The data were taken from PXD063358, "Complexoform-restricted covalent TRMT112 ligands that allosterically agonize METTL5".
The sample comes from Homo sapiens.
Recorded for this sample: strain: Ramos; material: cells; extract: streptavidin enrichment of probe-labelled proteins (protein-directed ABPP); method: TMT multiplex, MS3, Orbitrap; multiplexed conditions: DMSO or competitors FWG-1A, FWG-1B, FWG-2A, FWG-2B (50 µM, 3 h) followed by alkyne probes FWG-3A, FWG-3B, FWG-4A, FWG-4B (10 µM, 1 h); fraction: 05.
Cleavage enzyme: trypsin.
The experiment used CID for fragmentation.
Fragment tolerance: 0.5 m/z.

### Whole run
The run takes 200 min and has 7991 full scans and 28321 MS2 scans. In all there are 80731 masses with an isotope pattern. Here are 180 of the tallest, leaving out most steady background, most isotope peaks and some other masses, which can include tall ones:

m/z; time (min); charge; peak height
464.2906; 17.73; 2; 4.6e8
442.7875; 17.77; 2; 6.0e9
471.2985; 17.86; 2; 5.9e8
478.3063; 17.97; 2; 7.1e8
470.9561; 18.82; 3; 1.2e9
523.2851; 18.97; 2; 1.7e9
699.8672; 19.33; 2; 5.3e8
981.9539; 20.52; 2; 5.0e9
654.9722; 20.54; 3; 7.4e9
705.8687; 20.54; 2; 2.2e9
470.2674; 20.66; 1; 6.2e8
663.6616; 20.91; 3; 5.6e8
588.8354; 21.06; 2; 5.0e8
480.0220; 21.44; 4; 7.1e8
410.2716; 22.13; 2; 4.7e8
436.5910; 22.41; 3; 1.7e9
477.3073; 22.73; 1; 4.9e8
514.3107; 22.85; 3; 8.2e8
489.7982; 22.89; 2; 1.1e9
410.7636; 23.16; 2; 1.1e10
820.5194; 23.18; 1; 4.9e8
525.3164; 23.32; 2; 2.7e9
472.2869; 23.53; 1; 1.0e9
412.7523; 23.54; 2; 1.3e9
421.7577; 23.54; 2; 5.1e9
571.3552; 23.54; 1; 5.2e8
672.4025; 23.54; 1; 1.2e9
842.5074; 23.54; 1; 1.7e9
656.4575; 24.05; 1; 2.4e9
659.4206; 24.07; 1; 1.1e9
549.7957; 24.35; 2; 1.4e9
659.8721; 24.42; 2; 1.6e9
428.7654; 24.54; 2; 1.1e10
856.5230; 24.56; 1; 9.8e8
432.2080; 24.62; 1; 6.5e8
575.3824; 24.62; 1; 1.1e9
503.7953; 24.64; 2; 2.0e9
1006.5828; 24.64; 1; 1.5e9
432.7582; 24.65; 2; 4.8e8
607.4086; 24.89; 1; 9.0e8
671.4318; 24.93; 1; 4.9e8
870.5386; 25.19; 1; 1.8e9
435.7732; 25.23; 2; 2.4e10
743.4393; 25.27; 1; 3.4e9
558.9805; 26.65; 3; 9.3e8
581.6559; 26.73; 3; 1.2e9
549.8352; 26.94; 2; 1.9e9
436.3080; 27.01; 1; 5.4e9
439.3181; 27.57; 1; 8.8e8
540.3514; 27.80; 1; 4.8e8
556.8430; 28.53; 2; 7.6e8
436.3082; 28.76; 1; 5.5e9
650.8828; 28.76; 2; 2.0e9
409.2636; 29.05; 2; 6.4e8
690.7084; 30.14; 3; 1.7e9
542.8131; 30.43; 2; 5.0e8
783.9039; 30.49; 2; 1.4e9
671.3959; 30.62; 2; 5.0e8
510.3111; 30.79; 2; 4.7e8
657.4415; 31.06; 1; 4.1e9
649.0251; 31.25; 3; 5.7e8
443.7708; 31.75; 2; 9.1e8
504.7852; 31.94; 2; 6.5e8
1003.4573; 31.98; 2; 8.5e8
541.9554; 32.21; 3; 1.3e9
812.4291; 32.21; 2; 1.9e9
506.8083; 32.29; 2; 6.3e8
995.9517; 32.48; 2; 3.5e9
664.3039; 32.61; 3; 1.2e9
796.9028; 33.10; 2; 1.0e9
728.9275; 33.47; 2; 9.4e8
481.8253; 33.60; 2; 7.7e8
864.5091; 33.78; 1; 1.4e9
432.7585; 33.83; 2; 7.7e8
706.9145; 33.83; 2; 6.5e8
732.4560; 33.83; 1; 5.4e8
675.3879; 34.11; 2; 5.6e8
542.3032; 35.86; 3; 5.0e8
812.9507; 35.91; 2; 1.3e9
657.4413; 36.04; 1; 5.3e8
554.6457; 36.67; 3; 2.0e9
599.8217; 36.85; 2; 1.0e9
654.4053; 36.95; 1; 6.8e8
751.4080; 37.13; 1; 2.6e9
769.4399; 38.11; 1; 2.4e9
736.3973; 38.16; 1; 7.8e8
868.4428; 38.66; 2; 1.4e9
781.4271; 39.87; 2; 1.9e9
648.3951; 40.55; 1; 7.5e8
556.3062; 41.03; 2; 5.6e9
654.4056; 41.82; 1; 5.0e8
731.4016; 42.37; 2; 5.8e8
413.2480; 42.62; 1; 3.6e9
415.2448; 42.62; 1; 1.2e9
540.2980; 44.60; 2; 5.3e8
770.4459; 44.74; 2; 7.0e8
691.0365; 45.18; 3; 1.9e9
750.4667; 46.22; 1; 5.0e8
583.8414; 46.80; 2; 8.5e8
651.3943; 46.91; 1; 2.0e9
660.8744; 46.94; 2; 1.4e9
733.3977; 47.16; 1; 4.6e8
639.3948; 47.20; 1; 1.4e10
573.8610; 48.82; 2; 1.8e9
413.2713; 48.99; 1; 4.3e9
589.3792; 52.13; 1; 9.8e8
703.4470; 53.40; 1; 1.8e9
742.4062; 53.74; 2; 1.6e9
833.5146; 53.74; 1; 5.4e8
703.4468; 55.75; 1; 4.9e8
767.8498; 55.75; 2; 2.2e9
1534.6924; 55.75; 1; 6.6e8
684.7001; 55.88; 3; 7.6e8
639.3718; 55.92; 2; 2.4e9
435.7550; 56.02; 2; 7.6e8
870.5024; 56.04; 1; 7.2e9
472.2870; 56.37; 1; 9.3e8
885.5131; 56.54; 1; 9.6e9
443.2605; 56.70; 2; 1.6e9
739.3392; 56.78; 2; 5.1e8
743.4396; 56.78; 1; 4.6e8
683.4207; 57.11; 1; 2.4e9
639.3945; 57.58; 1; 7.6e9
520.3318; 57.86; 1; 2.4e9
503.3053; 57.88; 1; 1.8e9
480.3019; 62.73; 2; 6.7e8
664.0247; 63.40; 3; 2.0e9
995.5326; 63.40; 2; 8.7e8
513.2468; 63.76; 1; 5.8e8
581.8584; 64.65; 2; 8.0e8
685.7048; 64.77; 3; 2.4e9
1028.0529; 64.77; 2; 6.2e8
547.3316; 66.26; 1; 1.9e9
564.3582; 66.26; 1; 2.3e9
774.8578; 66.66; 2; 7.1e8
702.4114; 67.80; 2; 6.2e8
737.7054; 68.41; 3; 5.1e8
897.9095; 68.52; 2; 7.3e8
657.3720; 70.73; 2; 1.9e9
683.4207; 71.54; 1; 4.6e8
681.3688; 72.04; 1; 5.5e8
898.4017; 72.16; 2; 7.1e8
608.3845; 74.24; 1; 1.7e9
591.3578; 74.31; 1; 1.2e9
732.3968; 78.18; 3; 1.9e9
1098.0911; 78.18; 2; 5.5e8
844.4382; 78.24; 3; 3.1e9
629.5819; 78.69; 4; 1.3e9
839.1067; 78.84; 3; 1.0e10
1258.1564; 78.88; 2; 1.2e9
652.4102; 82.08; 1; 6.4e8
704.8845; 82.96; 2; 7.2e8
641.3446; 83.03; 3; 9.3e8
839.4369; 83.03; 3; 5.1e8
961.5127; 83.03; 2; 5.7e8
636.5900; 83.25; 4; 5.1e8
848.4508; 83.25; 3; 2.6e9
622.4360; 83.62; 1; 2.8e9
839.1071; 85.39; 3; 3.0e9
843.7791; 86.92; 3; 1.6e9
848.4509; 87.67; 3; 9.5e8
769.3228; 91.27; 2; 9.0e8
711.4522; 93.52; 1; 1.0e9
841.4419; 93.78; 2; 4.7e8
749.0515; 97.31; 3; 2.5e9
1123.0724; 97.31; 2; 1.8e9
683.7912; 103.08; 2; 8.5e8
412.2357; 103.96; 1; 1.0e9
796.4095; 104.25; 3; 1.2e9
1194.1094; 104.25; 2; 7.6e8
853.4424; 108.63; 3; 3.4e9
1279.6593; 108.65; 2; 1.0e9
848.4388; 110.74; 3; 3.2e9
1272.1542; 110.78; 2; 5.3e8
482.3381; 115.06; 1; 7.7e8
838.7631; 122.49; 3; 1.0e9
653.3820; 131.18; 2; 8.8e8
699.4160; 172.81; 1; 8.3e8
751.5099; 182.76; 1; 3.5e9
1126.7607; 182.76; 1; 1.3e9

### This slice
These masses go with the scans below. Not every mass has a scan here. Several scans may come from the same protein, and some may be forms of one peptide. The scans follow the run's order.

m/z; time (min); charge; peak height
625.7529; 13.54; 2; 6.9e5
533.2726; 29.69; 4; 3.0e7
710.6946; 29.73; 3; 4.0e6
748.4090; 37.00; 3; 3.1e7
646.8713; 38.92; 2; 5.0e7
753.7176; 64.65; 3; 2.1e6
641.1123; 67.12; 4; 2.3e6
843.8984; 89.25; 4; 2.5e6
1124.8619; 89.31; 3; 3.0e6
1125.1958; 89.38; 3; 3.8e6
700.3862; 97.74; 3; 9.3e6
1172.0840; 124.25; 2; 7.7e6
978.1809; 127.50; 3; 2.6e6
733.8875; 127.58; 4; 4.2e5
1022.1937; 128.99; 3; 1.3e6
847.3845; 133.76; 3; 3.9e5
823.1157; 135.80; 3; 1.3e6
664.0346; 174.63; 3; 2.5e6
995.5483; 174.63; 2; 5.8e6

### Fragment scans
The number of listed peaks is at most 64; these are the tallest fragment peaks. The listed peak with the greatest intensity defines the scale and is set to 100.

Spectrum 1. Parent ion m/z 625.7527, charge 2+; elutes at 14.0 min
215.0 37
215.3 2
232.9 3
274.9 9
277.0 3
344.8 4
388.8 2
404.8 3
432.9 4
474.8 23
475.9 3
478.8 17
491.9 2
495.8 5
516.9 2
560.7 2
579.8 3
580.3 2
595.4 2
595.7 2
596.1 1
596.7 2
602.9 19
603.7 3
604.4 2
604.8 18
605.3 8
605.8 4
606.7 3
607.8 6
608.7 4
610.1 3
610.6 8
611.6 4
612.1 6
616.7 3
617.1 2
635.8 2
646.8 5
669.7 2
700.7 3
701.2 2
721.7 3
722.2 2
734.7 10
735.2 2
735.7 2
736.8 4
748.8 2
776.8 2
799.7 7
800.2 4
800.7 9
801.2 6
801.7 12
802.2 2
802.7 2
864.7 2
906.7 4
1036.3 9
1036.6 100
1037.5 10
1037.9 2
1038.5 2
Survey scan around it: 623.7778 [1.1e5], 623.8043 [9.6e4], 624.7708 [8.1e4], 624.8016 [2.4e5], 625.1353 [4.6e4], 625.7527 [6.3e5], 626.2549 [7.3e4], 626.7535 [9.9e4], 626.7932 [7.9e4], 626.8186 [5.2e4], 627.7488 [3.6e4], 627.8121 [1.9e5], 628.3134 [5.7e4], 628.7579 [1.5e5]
Peak labels: no ion series assigned
Assignment: not identified

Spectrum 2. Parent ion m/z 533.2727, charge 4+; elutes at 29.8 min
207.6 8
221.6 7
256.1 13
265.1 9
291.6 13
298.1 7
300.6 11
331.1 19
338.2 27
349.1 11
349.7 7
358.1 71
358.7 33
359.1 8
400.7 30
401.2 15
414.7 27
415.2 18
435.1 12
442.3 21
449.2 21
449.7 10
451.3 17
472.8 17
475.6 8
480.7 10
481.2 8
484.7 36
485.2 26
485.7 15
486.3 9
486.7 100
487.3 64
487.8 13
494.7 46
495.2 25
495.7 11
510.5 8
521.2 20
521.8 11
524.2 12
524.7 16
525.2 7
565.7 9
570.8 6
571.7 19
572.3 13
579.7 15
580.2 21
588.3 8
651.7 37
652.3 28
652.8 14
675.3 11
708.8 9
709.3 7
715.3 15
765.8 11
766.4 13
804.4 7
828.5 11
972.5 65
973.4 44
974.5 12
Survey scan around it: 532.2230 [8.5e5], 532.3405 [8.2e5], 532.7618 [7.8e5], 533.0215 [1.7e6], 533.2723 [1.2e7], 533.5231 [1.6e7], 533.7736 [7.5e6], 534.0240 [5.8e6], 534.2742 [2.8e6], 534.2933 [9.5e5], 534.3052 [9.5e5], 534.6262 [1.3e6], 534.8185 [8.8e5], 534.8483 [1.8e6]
Peak labels:
338.2 → y2 +YR
451.3 → y3 +I
588.3 → y4 +H
675.3 → y5 +S
804.4 → y6 +E
972.5 → y8 +PA
486.7 → y8²⁺
571.7 → y10²⁺ +AV
651.7 → y11²⁺ +C[Carbamidomethyl]
435.1 → y11³⁺
708.8 → y12²⁺ +I
472.8 → y12³⁺
766.4 → y13²⁺ +D
442.3 → b1 +[TMTpro]-H
221.6 → b1²⁺
265.1 → b2²⁺ +S
300.6 → b3²⁺ +A
715.3 → b4 +D
358.7 → b4²⁺
828.5 → b5 +I
414.7 → b5²⁺
494.7 → b6²⁺ +C[Carbamidomethyl]
579.7 → b8²⁺ +AV
570.8 → b8-H2O²⁺
973.4 → y8 13C
Assignment: [TMTpro]-HSADIC[Carbamidomethyl]AVPAESHIYR (99%)
Protein: Leukocyte antigen CD37 (CD37, P11049)

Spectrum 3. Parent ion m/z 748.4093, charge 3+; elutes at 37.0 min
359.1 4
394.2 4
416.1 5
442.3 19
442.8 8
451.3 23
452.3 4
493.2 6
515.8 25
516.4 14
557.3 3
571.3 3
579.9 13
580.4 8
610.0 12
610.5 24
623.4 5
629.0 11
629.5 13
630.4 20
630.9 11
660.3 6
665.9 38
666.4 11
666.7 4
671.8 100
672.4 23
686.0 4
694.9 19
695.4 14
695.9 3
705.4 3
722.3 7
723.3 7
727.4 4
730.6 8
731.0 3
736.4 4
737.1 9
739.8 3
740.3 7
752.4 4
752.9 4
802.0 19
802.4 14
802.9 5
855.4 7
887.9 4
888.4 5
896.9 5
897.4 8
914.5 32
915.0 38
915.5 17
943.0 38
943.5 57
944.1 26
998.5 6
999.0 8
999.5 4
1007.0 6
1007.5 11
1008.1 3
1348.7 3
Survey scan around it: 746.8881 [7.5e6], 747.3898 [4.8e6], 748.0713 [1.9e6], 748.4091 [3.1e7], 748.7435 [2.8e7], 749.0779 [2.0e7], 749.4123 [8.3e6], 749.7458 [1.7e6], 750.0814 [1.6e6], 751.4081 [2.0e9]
Peak labels:
451.3 → y1 +K[TMTpro]
442.3 → y2²⁺ +K[TMTpro]
515.8 → y3²⁺ +F
579.9 → y4²⁺ +Q
630.4 → y5²⁺ +T
694.9 → y6²⁺ +E
752.4 → y7²⁺ +D
802.0 → y8²⁺ +V
915.0 → y10²⁺ +PQ
610.5 → y10³⁺
943.5 → y11²⁺ +G
1007.5 → y12²⁺ +Q
359.1 → b3 +TEQ
416.1 → b4 +G
740.3 → b7 +PQV
855.4 → b8 +D
896.9 → b13²⁺
665.9 → y12-H2O³⁺
722.3 → b7-H2O
671.8 → y12³⁺ or b12-H2O²⁺
452.3 → y1 13C
Assignment: TEQGPQVDETQFK[TMTpro]K[TMTpro] (99%)
Protein: Aldehyde dehydrogenase, mitochondrial (ALDH2, P05091)

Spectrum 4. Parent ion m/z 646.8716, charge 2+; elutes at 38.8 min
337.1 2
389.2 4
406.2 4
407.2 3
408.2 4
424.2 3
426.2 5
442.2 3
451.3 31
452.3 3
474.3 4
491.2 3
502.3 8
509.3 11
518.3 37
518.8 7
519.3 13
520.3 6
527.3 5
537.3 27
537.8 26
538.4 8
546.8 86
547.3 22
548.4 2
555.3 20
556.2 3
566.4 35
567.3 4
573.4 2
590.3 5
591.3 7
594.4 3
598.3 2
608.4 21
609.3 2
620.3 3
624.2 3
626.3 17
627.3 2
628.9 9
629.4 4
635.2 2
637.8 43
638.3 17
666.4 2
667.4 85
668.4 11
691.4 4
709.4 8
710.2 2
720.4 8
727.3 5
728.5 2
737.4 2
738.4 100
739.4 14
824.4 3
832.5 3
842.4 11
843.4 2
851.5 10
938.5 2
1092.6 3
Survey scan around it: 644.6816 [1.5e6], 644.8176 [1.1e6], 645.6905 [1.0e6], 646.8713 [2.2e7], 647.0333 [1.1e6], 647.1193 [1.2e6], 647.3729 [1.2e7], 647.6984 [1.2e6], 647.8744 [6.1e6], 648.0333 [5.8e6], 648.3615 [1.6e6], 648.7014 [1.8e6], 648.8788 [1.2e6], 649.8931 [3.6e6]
Peak labels:
451.3 → y1 +K[TMTpro]
566.4 → y2 +D
667.4 → y3 +T
738.4 → y4 +A
851.5 → y5 +L
426.2 → y5²⁺
938.5 → y6 +S
518.3 → y7²⁺ +P
1092.6 → y8 +G
546.8 → y8²⁺
442.2 → b5
555.3 → b6 +L
626.3 → b7 +A
727.3 → b8 +T
842.4 → b9 +D
720.4 → y4-H2O
509.3 → y7-H2O²⁺
537.8 → y8-H2O²⁺
337.1 → b4-H2O
424.2 → b5-H2O
537.3 → b6-H2O
608.4 → b7-H2O
709.4 → b8-H2O
824.4 → b9-H2O
527.3 → a6
637.8 → precursor-H2O²⁺
452.3 → y1 13C
556.2 → b6 13C
567.3 → y2 13C
609.3 → b7-H2O 13C
627.3 → b7 13C
668.4 → y3 13C
710.2 → b8-H2O 13C
728.5 → b8 13C
739.4 → y4 13C
843.4 → b9 13C
Assignment: SLGPSLATDK[TMTpro] (99%)
Protein: Thioredoxin-related transmembrane protein 1 (TMX1, Q9H3N1)

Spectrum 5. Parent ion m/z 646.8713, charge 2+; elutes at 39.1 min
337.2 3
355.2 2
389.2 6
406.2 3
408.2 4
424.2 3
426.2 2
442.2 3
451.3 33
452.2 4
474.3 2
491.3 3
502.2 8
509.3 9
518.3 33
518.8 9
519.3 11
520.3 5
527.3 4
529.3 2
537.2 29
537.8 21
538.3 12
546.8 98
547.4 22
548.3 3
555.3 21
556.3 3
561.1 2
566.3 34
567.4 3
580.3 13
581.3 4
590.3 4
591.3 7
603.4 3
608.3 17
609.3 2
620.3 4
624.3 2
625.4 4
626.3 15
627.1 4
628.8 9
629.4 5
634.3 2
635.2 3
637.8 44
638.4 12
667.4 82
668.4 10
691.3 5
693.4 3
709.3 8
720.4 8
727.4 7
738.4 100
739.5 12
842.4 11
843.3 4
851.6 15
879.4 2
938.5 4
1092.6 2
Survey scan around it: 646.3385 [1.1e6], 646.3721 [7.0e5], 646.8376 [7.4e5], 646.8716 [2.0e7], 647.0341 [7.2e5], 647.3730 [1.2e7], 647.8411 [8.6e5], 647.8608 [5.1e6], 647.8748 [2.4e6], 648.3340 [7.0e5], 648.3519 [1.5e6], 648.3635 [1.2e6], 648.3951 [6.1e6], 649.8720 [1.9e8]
The same precursor as scan 4 and at about the same time. Recurring here: scan 4's y2, y3, y4, y5, y6, y7²⁺, y8 and y8²⁺.
Peak labels:
451.3 → y1 +K[TMTpro]
566.3 → y2 +D
667.4 → y3 +T
738.4 → y4 +A
851.6 → y5 +L
938.5 → y6 +S
518.3 → y7²⁺ +P
1092.6 → y8 +G
546.8 → y8²⁺
603.4 → y9²⁺ +L
355.2 → b4
442.2 → b5 +S
555.3 → b6 +L
626.3 → b7 +A
727.4 → b8 +T
842.4 → b9 +D
720.4 → y4-H2O
509.3 → y7-H2O²⁺
537.8 → y8-H2O²⁺
337.2 → b4-H2O
424.2 → b5-H2O
537.2 → b6-H2O
608.3 → b7-H2O
709.3 → b8-H2O
527.3 → a6
637.8 → precursor-H2O²⁺
452.2 → y1 13C
556.3 → b6 13C
567.4 → y2 13C
609.3 → b7-H2O 13C
627.1 → b7 13C
668.4 → y3 13C
739.5 → y4 13C
843.3 → b9 13C
Assignment: SLGPSLATDK[TMTpro] (99%)
Protein: Thioredoxin-related transmembrane protein 1 (TMX1, Q9H3N1)

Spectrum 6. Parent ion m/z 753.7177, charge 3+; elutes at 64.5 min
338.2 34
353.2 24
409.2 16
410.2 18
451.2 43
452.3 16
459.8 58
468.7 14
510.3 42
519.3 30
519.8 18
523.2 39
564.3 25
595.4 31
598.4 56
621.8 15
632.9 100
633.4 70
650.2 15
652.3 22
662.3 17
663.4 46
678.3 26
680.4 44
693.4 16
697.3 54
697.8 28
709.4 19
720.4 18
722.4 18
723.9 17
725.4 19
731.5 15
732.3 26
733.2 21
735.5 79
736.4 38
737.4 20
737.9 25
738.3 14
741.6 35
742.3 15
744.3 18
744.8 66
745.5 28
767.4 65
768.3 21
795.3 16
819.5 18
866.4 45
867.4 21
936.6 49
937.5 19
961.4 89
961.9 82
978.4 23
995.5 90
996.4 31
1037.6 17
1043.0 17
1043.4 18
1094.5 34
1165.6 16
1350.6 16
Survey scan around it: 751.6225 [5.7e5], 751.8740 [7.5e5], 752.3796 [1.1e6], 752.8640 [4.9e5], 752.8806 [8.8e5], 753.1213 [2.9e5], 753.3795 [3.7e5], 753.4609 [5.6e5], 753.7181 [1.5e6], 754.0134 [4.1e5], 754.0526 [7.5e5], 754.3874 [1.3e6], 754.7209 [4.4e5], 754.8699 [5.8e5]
Peak labels:
338.2 → y2 +YR
409.2 → y3 +A
523.2 → y4 +N
652.3 → y5 +E
767.4 → y6 +D
866.4 → y7 +V
995.5 → y8 +E
1094.5 → y9 +V
662.3 → y11²⁺ +TQ
564.3 → b3 +[TMTpro]-AST
663.4 → b4 +V
936.6 → b7 +SSV
1037.6 → b8 +T
1165.6 → b9 +Q
632.9 → b10²⁺ +V
697.3 → b11²⁺ +E
961.4 → b16²⁺
1043.0 → b17²⁺ +Y
978.4 → y8-NH3
819.5 → b6-H2O
737.9 → b12-H2O²⁺
768.3 → y6 13C
867.4 → y7 13C
937.5 → b7 13C
996.4 → y8 13C
Assignment: [TMTpro]-ASTVSSVTQVEVDENAYR (99%)
Protein: Neuroepithelial cell-transforming gene 1 protein (NET1, Q7Z628)

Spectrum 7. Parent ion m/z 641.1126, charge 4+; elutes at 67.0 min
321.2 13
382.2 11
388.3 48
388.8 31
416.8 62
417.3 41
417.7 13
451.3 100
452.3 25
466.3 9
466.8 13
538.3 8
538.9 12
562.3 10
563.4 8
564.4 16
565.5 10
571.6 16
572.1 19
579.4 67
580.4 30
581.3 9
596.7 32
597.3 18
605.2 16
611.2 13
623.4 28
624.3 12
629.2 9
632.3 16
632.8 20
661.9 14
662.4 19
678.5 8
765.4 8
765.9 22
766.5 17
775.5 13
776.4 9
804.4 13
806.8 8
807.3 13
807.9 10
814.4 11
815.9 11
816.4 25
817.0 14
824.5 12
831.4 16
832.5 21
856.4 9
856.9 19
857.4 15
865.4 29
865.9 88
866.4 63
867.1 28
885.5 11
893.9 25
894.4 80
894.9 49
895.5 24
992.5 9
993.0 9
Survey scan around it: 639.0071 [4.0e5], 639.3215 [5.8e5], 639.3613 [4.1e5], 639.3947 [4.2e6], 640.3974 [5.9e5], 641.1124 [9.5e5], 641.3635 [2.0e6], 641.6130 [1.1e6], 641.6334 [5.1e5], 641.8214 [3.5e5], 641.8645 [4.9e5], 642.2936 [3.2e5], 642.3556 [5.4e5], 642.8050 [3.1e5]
Peak labels:
451.3 → y1 +K[TMTpro]
579.4 → y2 +Q
678.5 → y3 +V
775.5 → y4 +P
388.3 → y4²⁺
832.5 → y5 +G
416.8 → y5²⁺
765.4 → b11²⁺
865.9 → b13²⁺ +TV
894.4 → b14²⁺ +G
815.9 → b12²⁺ or y12²⁺
452.3 → y1 13C
580.4 → y2 13C
Assignment: EAGELK[TMTpro]PEEEITVGPVQK[TMTpro] (99%)
Protein: Coatomer subunit beta (COPB1, P53618)

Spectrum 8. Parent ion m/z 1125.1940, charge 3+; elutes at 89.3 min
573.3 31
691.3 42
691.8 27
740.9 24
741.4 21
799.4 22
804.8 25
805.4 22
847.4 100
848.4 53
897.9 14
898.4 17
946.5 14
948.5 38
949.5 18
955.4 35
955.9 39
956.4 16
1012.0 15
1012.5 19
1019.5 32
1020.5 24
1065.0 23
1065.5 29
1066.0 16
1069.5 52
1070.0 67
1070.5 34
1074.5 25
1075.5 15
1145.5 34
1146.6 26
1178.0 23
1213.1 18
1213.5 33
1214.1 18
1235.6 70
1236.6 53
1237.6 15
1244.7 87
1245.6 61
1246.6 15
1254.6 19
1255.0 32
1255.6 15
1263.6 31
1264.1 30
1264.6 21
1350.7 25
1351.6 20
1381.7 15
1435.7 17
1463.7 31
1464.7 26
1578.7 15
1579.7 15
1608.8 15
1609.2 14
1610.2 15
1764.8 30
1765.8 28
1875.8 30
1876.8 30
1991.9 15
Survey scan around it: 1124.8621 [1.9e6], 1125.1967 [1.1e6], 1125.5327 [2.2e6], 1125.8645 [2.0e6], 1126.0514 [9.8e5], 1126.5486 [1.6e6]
Peak labels:
847.4 → y7
948.5 → y8 +T
1019.5 → y9 +A
1235.6 → y11 +SE
1350.7 → y12 +D
1463.7 → y13 +L
1578.7 → y14 +D
1764.8 → y16 +GE
1991.9 → y18 +VQ
1065.0 → y19²⁺ +H
799.4 → b4
1074.5 → b6 +FQ
1145.5 → b7 +A
573.3 → b7²⁺
1244.7 → b8 +V
1381.7 → b9 +H
691.3 → b9²⁺
740.9 → b10²⁺ +V
1608.8 → b11 +Q
804.8 → b11²⁺
897.9 → b13²⁺ +GE
955.9 → b14²⁺ +D
1012.0 → b15²⁺ +L
1069.5 → b16²⁺ +D
1178.0 → b18²⁺ +SE
1213.5 → b19²⁺ +A
1263.6 → b20²⁺ +T
1435.7 → b23²⁺ +PFV
1875.8 → y17-NH3
1254.6 → b20-H2O²⁺
946.5 → b5 or b14-H2O²⁺
848.4 → y7 13C
949.5 → y8 13C
1020.5 → y9 13C
1075.5 → b6 13C
1146.6 → b7 13C
1236.6 → y11 13C
1245.6 → b8 13C
1351.6 → y12 13C
1464.7 → y13 13C
1579.7 → y14 13C
1765.8 → y16 13C
1876.8 → y17-NH3 13C
Assignment: [TMTpro]-YC[Carbamidomethyl]GNFQAVHVQGEDLDSEATPFVAEER via the M+1 peak (80%) / [TMTpro]-YC[Carbamidomethyl]GNFQAVHVQ[Deamidated]GEDLDSEATPFVAEER (5%)
A deamidated peptide is hard to tell from a heavier isotope of the unmodified one.
Protein: WD repeat- and FYVE domain-containing protein 4 (WDFY4, Q6ZS81)

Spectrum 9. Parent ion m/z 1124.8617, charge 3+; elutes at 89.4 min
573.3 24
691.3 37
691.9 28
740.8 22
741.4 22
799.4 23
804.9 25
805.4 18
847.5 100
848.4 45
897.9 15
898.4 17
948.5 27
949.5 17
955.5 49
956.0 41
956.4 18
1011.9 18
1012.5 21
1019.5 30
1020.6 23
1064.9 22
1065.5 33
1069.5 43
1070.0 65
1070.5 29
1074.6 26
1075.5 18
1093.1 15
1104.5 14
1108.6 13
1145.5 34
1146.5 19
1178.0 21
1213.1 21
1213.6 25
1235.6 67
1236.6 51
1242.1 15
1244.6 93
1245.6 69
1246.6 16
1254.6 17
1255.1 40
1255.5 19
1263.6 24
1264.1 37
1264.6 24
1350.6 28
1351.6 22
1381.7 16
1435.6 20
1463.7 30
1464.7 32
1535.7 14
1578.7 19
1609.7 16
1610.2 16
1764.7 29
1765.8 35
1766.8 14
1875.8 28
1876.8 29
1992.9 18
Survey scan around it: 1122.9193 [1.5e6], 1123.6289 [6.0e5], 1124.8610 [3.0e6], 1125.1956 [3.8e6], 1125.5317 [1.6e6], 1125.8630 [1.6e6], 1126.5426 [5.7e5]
Peak labels:
847.5 → y7
948.5 → y8 +T
1019.5 → y9 +A
1235.6 → y11 +SE
1350.6 → y12 +D
1463.7 → y13 +L
1578.7 → y14 +D
1764.7 → y16 +GE
1064.9 → y19²⁺ +HVQ
799.4 → b4
1074.6 → b6 +FQ
1145.5 → b7 +A
573.3 → b7²⁺
1244.6 → b8 +V
1381.7 → b9 +H
691.3 → b9²⁺
740.8 → b10²⁺ +V
804.9 → b11²⁺ +Q
898.4 → b13²⁺ +GE
955.5 → b14²⁺ +D
1012.5 → b15²⁺ +L
1069.5 → b16²⁺ +D
1178.0 → b18²⁺ +SE
1213.1 → b19²⁺ +A
1264.1 → b20²⁺ +T
1435.6 → b23²⁺ +PFV
1535.7 → b25²⁺ +AE
1875.8 → y17-NH3
1254.6 → b20-H2O²⁺
848.4 → y7 13C
949.5 → y8 13C
1020.6 → y9 13C
1075.5 → b6 13C
1146.5 → b7 13C
1236.6 → y11 13C
1245.6 → b8 13C
1351.6 → y12 13C
1464.7 → y13 13C
1765.8 → y16 13C
1876.8 → y17-NH3 13C
Assignment: [TMTpro]-YC[Carbamidomethyl]GNFQAVHVQGEDLDSEATPFVAEER (99%)
Protein: WD repeat- and FYVE domain-containing protein 4 (WDFY4, Q6ZS81)

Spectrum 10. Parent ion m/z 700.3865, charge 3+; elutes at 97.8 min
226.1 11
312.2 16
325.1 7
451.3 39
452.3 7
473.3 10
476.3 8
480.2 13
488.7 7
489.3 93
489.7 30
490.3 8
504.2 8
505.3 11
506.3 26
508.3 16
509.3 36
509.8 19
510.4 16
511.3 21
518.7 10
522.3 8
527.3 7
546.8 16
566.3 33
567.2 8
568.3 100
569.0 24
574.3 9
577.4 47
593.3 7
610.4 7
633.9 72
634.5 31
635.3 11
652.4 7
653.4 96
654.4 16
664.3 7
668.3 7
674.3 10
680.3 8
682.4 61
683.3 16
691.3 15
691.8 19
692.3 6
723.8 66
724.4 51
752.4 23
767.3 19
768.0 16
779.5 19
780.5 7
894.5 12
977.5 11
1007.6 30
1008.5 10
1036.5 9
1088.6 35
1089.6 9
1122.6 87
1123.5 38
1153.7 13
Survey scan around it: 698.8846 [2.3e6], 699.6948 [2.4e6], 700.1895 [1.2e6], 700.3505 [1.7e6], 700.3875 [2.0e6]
Peak labels:
451.3 → y1 +K[TMTpro]
226.1 → y1²⁺
566.3 → y2 +D
653.4 → y3 +S
752.4 → y4 +V
977.5 → y6 +PQ
489.3 → y6²⁺
546.8 → y7²⁺ +D
680.3 → b3 +[TMTpro]-EVF
779.5 → b4 +V
894.5 → b5 +D
1007.6 → b6 +I
504.2 → b6²⁺
1122.6 → b7 +D
610.4 → b8²⁺ +P
674.3 → b9²⁺ +Q
723.8 → b10²⁺ +V
767.3 → b11²⁺ +S
505.3 → a2
452.3 → y1 13C
567.2 → y2 13C
654.4 → y3 13C
780.5 → b4 13C
1008.5 → b6 13C
1123.5 → b7 13C
Assignment: [TMTpro]-EVFVDIDPQVSDK[TMTpro] (99%)
Protein: Protein arginine methyltransferase NDUFAF7, mitochondrial (NDUFAF7, Q7L592)

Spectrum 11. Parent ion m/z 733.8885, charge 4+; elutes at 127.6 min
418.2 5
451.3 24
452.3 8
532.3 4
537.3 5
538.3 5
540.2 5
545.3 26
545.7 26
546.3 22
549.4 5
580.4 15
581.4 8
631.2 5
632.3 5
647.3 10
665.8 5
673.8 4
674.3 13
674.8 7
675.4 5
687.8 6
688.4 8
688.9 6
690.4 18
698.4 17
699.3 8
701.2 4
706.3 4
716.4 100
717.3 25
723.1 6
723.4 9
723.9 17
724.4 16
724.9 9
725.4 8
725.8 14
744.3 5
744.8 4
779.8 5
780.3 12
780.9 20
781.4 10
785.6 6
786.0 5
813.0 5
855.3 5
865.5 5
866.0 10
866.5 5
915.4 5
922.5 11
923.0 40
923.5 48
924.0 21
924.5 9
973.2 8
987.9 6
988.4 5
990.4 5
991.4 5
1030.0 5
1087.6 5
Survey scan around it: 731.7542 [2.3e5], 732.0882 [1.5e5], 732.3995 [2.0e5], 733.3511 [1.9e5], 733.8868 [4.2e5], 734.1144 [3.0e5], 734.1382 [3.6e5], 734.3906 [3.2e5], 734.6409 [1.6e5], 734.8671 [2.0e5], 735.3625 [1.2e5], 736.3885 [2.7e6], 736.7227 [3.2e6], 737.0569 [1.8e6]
Peak labels:
674.3 → y11²⁺
723.9 → y12²⁺ +V
923.0 → y16²⁺
418.2 → b1 +[TMTpro]-L
1087.6 → y9-H2O
780.3 → y6-H2O or y13²⁺
Assignment: [TMTpro]-LNNDDNVDGLLVQLPLPEHIDER (90%)
Protein: Bifunctional methylenetetrahydrofolate dehydrogenase/cyclohydrolase, mitochondrial (MTHFD2, P13995)

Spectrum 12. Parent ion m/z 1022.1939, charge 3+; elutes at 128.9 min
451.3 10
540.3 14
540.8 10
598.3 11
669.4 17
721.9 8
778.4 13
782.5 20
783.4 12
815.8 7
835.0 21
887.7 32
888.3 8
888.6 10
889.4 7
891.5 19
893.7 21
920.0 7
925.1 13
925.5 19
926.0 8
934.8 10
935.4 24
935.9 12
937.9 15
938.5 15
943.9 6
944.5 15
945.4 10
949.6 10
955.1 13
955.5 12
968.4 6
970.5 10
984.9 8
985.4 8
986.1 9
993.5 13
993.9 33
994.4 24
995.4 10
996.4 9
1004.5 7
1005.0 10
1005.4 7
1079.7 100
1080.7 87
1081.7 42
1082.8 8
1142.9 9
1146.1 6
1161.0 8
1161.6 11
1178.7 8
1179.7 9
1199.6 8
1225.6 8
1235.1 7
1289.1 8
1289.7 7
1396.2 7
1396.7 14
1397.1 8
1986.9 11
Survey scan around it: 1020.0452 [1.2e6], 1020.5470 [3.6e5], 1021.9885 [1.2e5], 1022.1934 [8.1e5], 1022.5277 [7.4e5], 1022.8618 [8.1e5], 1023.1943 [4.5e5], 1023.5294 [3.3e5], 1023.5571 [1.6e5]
Peak labels:
451.3 → y1 +K[TMTpro]
598.3 → y2 +M[Oxidation]
782.5 → y4 +LA
1079.7 → y7 +PTV
1178.7 → y8 +V
985.4 → y15²⁺
815.8 → b14²⁺
943.9 → b17²⁺ +VSA
993.9 → b18²⁺ +V
920.0 → y14-H2O²⁺
778.4 → b7-H2O
540.3 → b5-H2O or y7²⁺
669.4 → y3 or b12²⁺
783.4 → y4 13C
1080.7 → y7 13C
Assignment: VDIDDHTDLAIEYEVSAVPTVLAM[Oxidation]K[TMTpro] (90%)
Protein: Thioredoxin, mitochondrial (TXN2, Q99757)

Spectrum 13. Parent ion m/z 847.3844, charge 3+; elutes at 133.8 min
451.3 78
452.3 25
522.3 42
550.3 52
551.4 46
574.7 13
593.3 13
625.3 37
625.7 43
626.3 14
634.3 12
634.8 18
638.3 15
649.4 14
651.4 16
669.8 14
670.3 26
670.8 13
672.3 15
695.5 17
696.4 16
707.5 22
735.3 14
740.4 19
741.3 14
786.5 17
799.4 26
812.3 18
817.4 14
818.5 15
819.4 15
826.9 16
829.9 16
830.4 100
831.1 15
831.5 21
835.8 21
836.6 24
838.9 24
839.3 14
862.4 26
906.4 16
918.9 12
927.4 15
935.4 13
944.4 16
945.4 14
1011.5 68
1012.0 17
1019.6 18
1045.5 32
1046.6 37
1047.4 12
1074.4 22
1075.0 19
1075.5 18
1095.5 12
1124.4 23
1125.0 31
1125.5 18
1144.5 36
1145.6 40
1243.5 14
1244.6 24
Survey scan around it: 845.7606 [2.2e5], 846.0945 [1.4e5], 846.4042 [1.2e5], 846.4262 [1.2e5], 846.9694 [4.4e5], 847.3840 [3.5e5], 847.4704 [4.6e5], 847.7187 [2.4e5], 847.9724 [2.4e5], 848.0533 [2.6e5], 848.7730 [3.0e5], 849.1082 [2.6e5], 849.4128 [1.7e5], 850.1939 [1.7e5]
Peak labels:
944.4 → y7
740.4 → b4
1095.5 → b7 +PEE
634.3 → b9²⁺ +TA
669.8 → b10²⁺ +A
935.4 → b14²⁺
1074.4 → b16²⁺ +DY
839.3 → y6-H2O
625.3 → b9-H2O²⁺
Assignment: [TMTpro]-YGTNPEETAAEESWDYVQF (60%)
Protein: Leukocyte antigen CD37 (CD37, P11049), if the peptide is right

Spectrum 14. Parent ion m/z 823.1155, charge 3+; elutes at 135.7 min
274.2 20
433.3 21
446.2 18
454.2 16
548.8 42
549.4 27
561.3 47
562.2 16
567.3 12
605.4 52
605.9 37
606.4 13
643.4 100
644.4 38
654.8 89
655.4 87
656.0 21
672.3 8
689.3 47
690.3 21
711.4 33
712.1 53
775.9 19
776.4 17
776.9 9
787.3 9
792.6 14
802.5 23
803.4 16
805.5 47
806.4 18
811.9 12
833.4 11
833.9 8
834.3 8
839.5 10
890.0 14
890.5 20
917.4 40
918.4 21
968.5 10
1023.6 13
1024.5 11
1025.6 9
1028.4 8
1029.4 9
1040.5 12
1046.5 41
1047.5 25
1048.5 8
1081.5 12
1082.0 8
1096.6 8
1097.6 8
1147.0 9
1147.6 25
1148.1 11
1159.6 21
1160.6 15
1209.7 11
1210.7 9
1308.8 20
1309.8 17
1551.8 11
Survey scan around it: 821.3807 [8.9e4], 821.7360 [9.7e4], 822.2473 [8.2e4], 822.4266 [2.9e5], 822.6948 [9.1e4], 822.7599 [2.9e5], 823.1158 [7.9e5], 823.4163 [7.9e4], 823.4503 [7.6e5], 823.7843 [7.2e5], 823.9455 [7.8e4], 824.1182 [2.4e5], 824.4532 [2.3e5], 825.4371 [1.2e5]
Peak labels:
274.2 → y2 +VR
446.2 → y4 +GD
561.3 → y5 +D
689.3 → y6 +Q
802.5 → y7 +L
917.4 → y8 +D
1046.5 → y9 +E
1159.6 → y10 +L
433.3 → b1 +[TMTpro]-Q
643.4 → b3 +PI
839.5 → b5 +PV
1096.6 → b7 +QE
548.8 → b7²⁺
1209.7 → b8 +L
605.4 → b8²⁺
1308.8 → b9 +V
654.8 → b9²⁺
711.4 → b10²⁺ +L
775.9 → b11²⁺ +E
833.4 → b12²⁺ +D
890.5 → b13²⁺ +L
1040.5 → b16²⁺ +QDG
1097.6 → b17²⁺ +D
1147.6 → b18²⁺ +V
672.3 → y6-NH3
1028.4 → y9-H2O
562.2 → y5 13C
644.4 → b3 13C
690.3 → y6 13C
918.4 → y8 13C
1047.5 → y9 13C
1160.6 → y10 13C
1210.7 → b8 13C
1309.8 → b9 13C
Assignment: [TMTpro]-QPIPVQELVLEDLQDGDVR (99%)
Protein: Neuroepithelial cell-transforming gene 1 protein (NET1, Q7Z628)

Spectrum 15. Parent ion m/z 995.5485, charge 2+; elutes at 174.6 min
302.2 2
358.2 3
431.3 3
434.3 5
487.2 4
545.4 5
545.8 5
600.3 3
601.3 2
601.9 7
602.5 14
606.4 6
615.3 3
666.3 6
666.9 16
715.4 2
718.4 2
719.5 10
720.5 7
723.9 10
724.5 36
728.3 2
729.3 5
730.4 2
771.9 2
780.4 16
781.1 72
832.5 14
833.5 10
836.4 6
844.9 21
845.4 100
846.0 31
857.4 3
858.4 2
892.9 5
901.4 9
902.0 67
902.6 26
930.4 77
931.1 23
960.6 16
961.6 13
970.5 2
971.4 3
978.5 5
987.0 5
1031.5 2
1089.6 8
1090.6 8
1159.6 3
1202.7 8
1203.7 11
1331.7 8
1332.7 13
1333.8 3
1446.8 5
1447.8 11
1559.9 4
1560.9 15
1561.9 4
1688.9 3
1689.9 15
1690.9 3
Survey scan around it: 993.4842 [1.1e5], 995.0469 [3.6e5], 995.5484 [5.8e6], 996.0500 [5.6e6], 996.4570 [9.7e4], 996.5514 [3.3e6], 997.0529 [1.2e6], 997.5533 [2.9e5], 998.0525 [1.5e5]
Peak labels:
302.2 → y3 +LGI
431.3 → y4 +E
901.4 → y8
434.3 → b1 +[TMTpro]-E
606.4 → b3 +TA
719.5 → b4 +L
832.5 → b5 +L
960.6 → b6 +Q
1089.6 → b7 +E
1202.7 → b8 +L
1331.7 → b9 +E
1446.8 → b10 +D
1559.9 → b11 +L
1688.9 → b12 +E
Assignment: [TMTpro]-ETALLQELEDLELGI (90%)
Protein: Eukaryotic translation initiation factor 2A (EIF2A, Q9BY44)

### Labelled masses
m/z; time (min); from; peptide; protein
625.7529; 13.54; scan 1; unknown; -
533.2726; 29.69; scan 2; [TMTpro]-HSADIC[Carbamidomethyl]AVPAESHIYR; CD37
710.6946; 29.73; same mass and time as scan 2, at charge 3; [TMTpro]-HSADIC[Carbamidomethyl]AVPAESHIYR; CD37
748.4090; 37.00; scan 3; TEQGPQVDETQFK[TMTpro]K[TMTpro]; ALDH2
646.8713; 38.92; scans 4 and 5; SLGPSLATDK[TMTpro]; TMX1
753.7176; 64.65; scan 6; [TMTpro]-ASTVSSVTQVEVDENAYR; NET1
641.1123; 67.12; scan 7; EAGELK[TMTpro]PEEEITVGPVQK[TMTpro]; COPB1
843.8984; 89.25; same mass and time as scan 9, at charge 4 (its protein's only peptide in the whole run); [TMTpro]-YC[Carbamidomethyl]GNFQAVHVQGEDLDSEATPFVAEER; WDFY4 (rests on one peptide)
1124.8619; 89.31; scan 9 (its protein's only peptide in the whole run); [TMTpro]-YC[Carbamidomethyl]GNFQAVHVQGEDLDSEATPFVAEER; WDFY4 (rests on one peptide)
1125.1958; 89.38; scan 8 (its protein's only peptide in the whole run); [TMTpro]-YC[Carbamidomethyl]GNFQAVHVQGEDLDSEATPFVAEER via the M+1 peak (uncertain); WDFY4 (rests on one peptide)
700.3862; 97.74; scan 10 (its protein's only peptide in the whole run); [TMTpro]-EVFVDIDPQVSDK[TMTpro]; NDUFAF7 (rests on one peptide)
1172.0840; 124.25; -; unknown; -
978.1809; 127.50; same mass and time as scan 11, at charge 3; [TMTpro]-LNNDDNVDGLLVQLPLPEHIDER; MTHFD2
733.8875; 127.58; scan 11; [TMTpro]-LNNDDNVDGLLVQLPLPEHIDER; MTHFD2
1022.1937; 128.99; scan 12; VDIDDHTDLAIEYEVSAVPTVLAM[Oxidation]K[TMTpro]; TXN2
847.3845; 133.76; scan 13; [TMTpro]-YGTNPEETAAEESWDYVQF (uncertain); CD37, if the peptide is right
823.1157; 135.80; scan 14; [TMTpro]-QPIPVQELVLEDLQDGDVR; NET1
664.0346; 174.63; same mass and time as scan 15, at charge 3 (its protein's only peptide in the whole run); [TMTpro]-ETALLQELEDLELGI; EIF2A (rests on one peptide)
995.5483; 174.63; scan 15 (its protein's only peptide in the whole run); [TMTpro]-ETALLQELEDLELGI; EIF2A (rests on one peptide)

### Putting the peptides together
- Scans 6 and 14: 2 peptides of Neuroepithelial cell-transforming gene 1 protein (NET1, Q7Z628). These scans cover residues 429-447 and 538-555 of its 596 residues.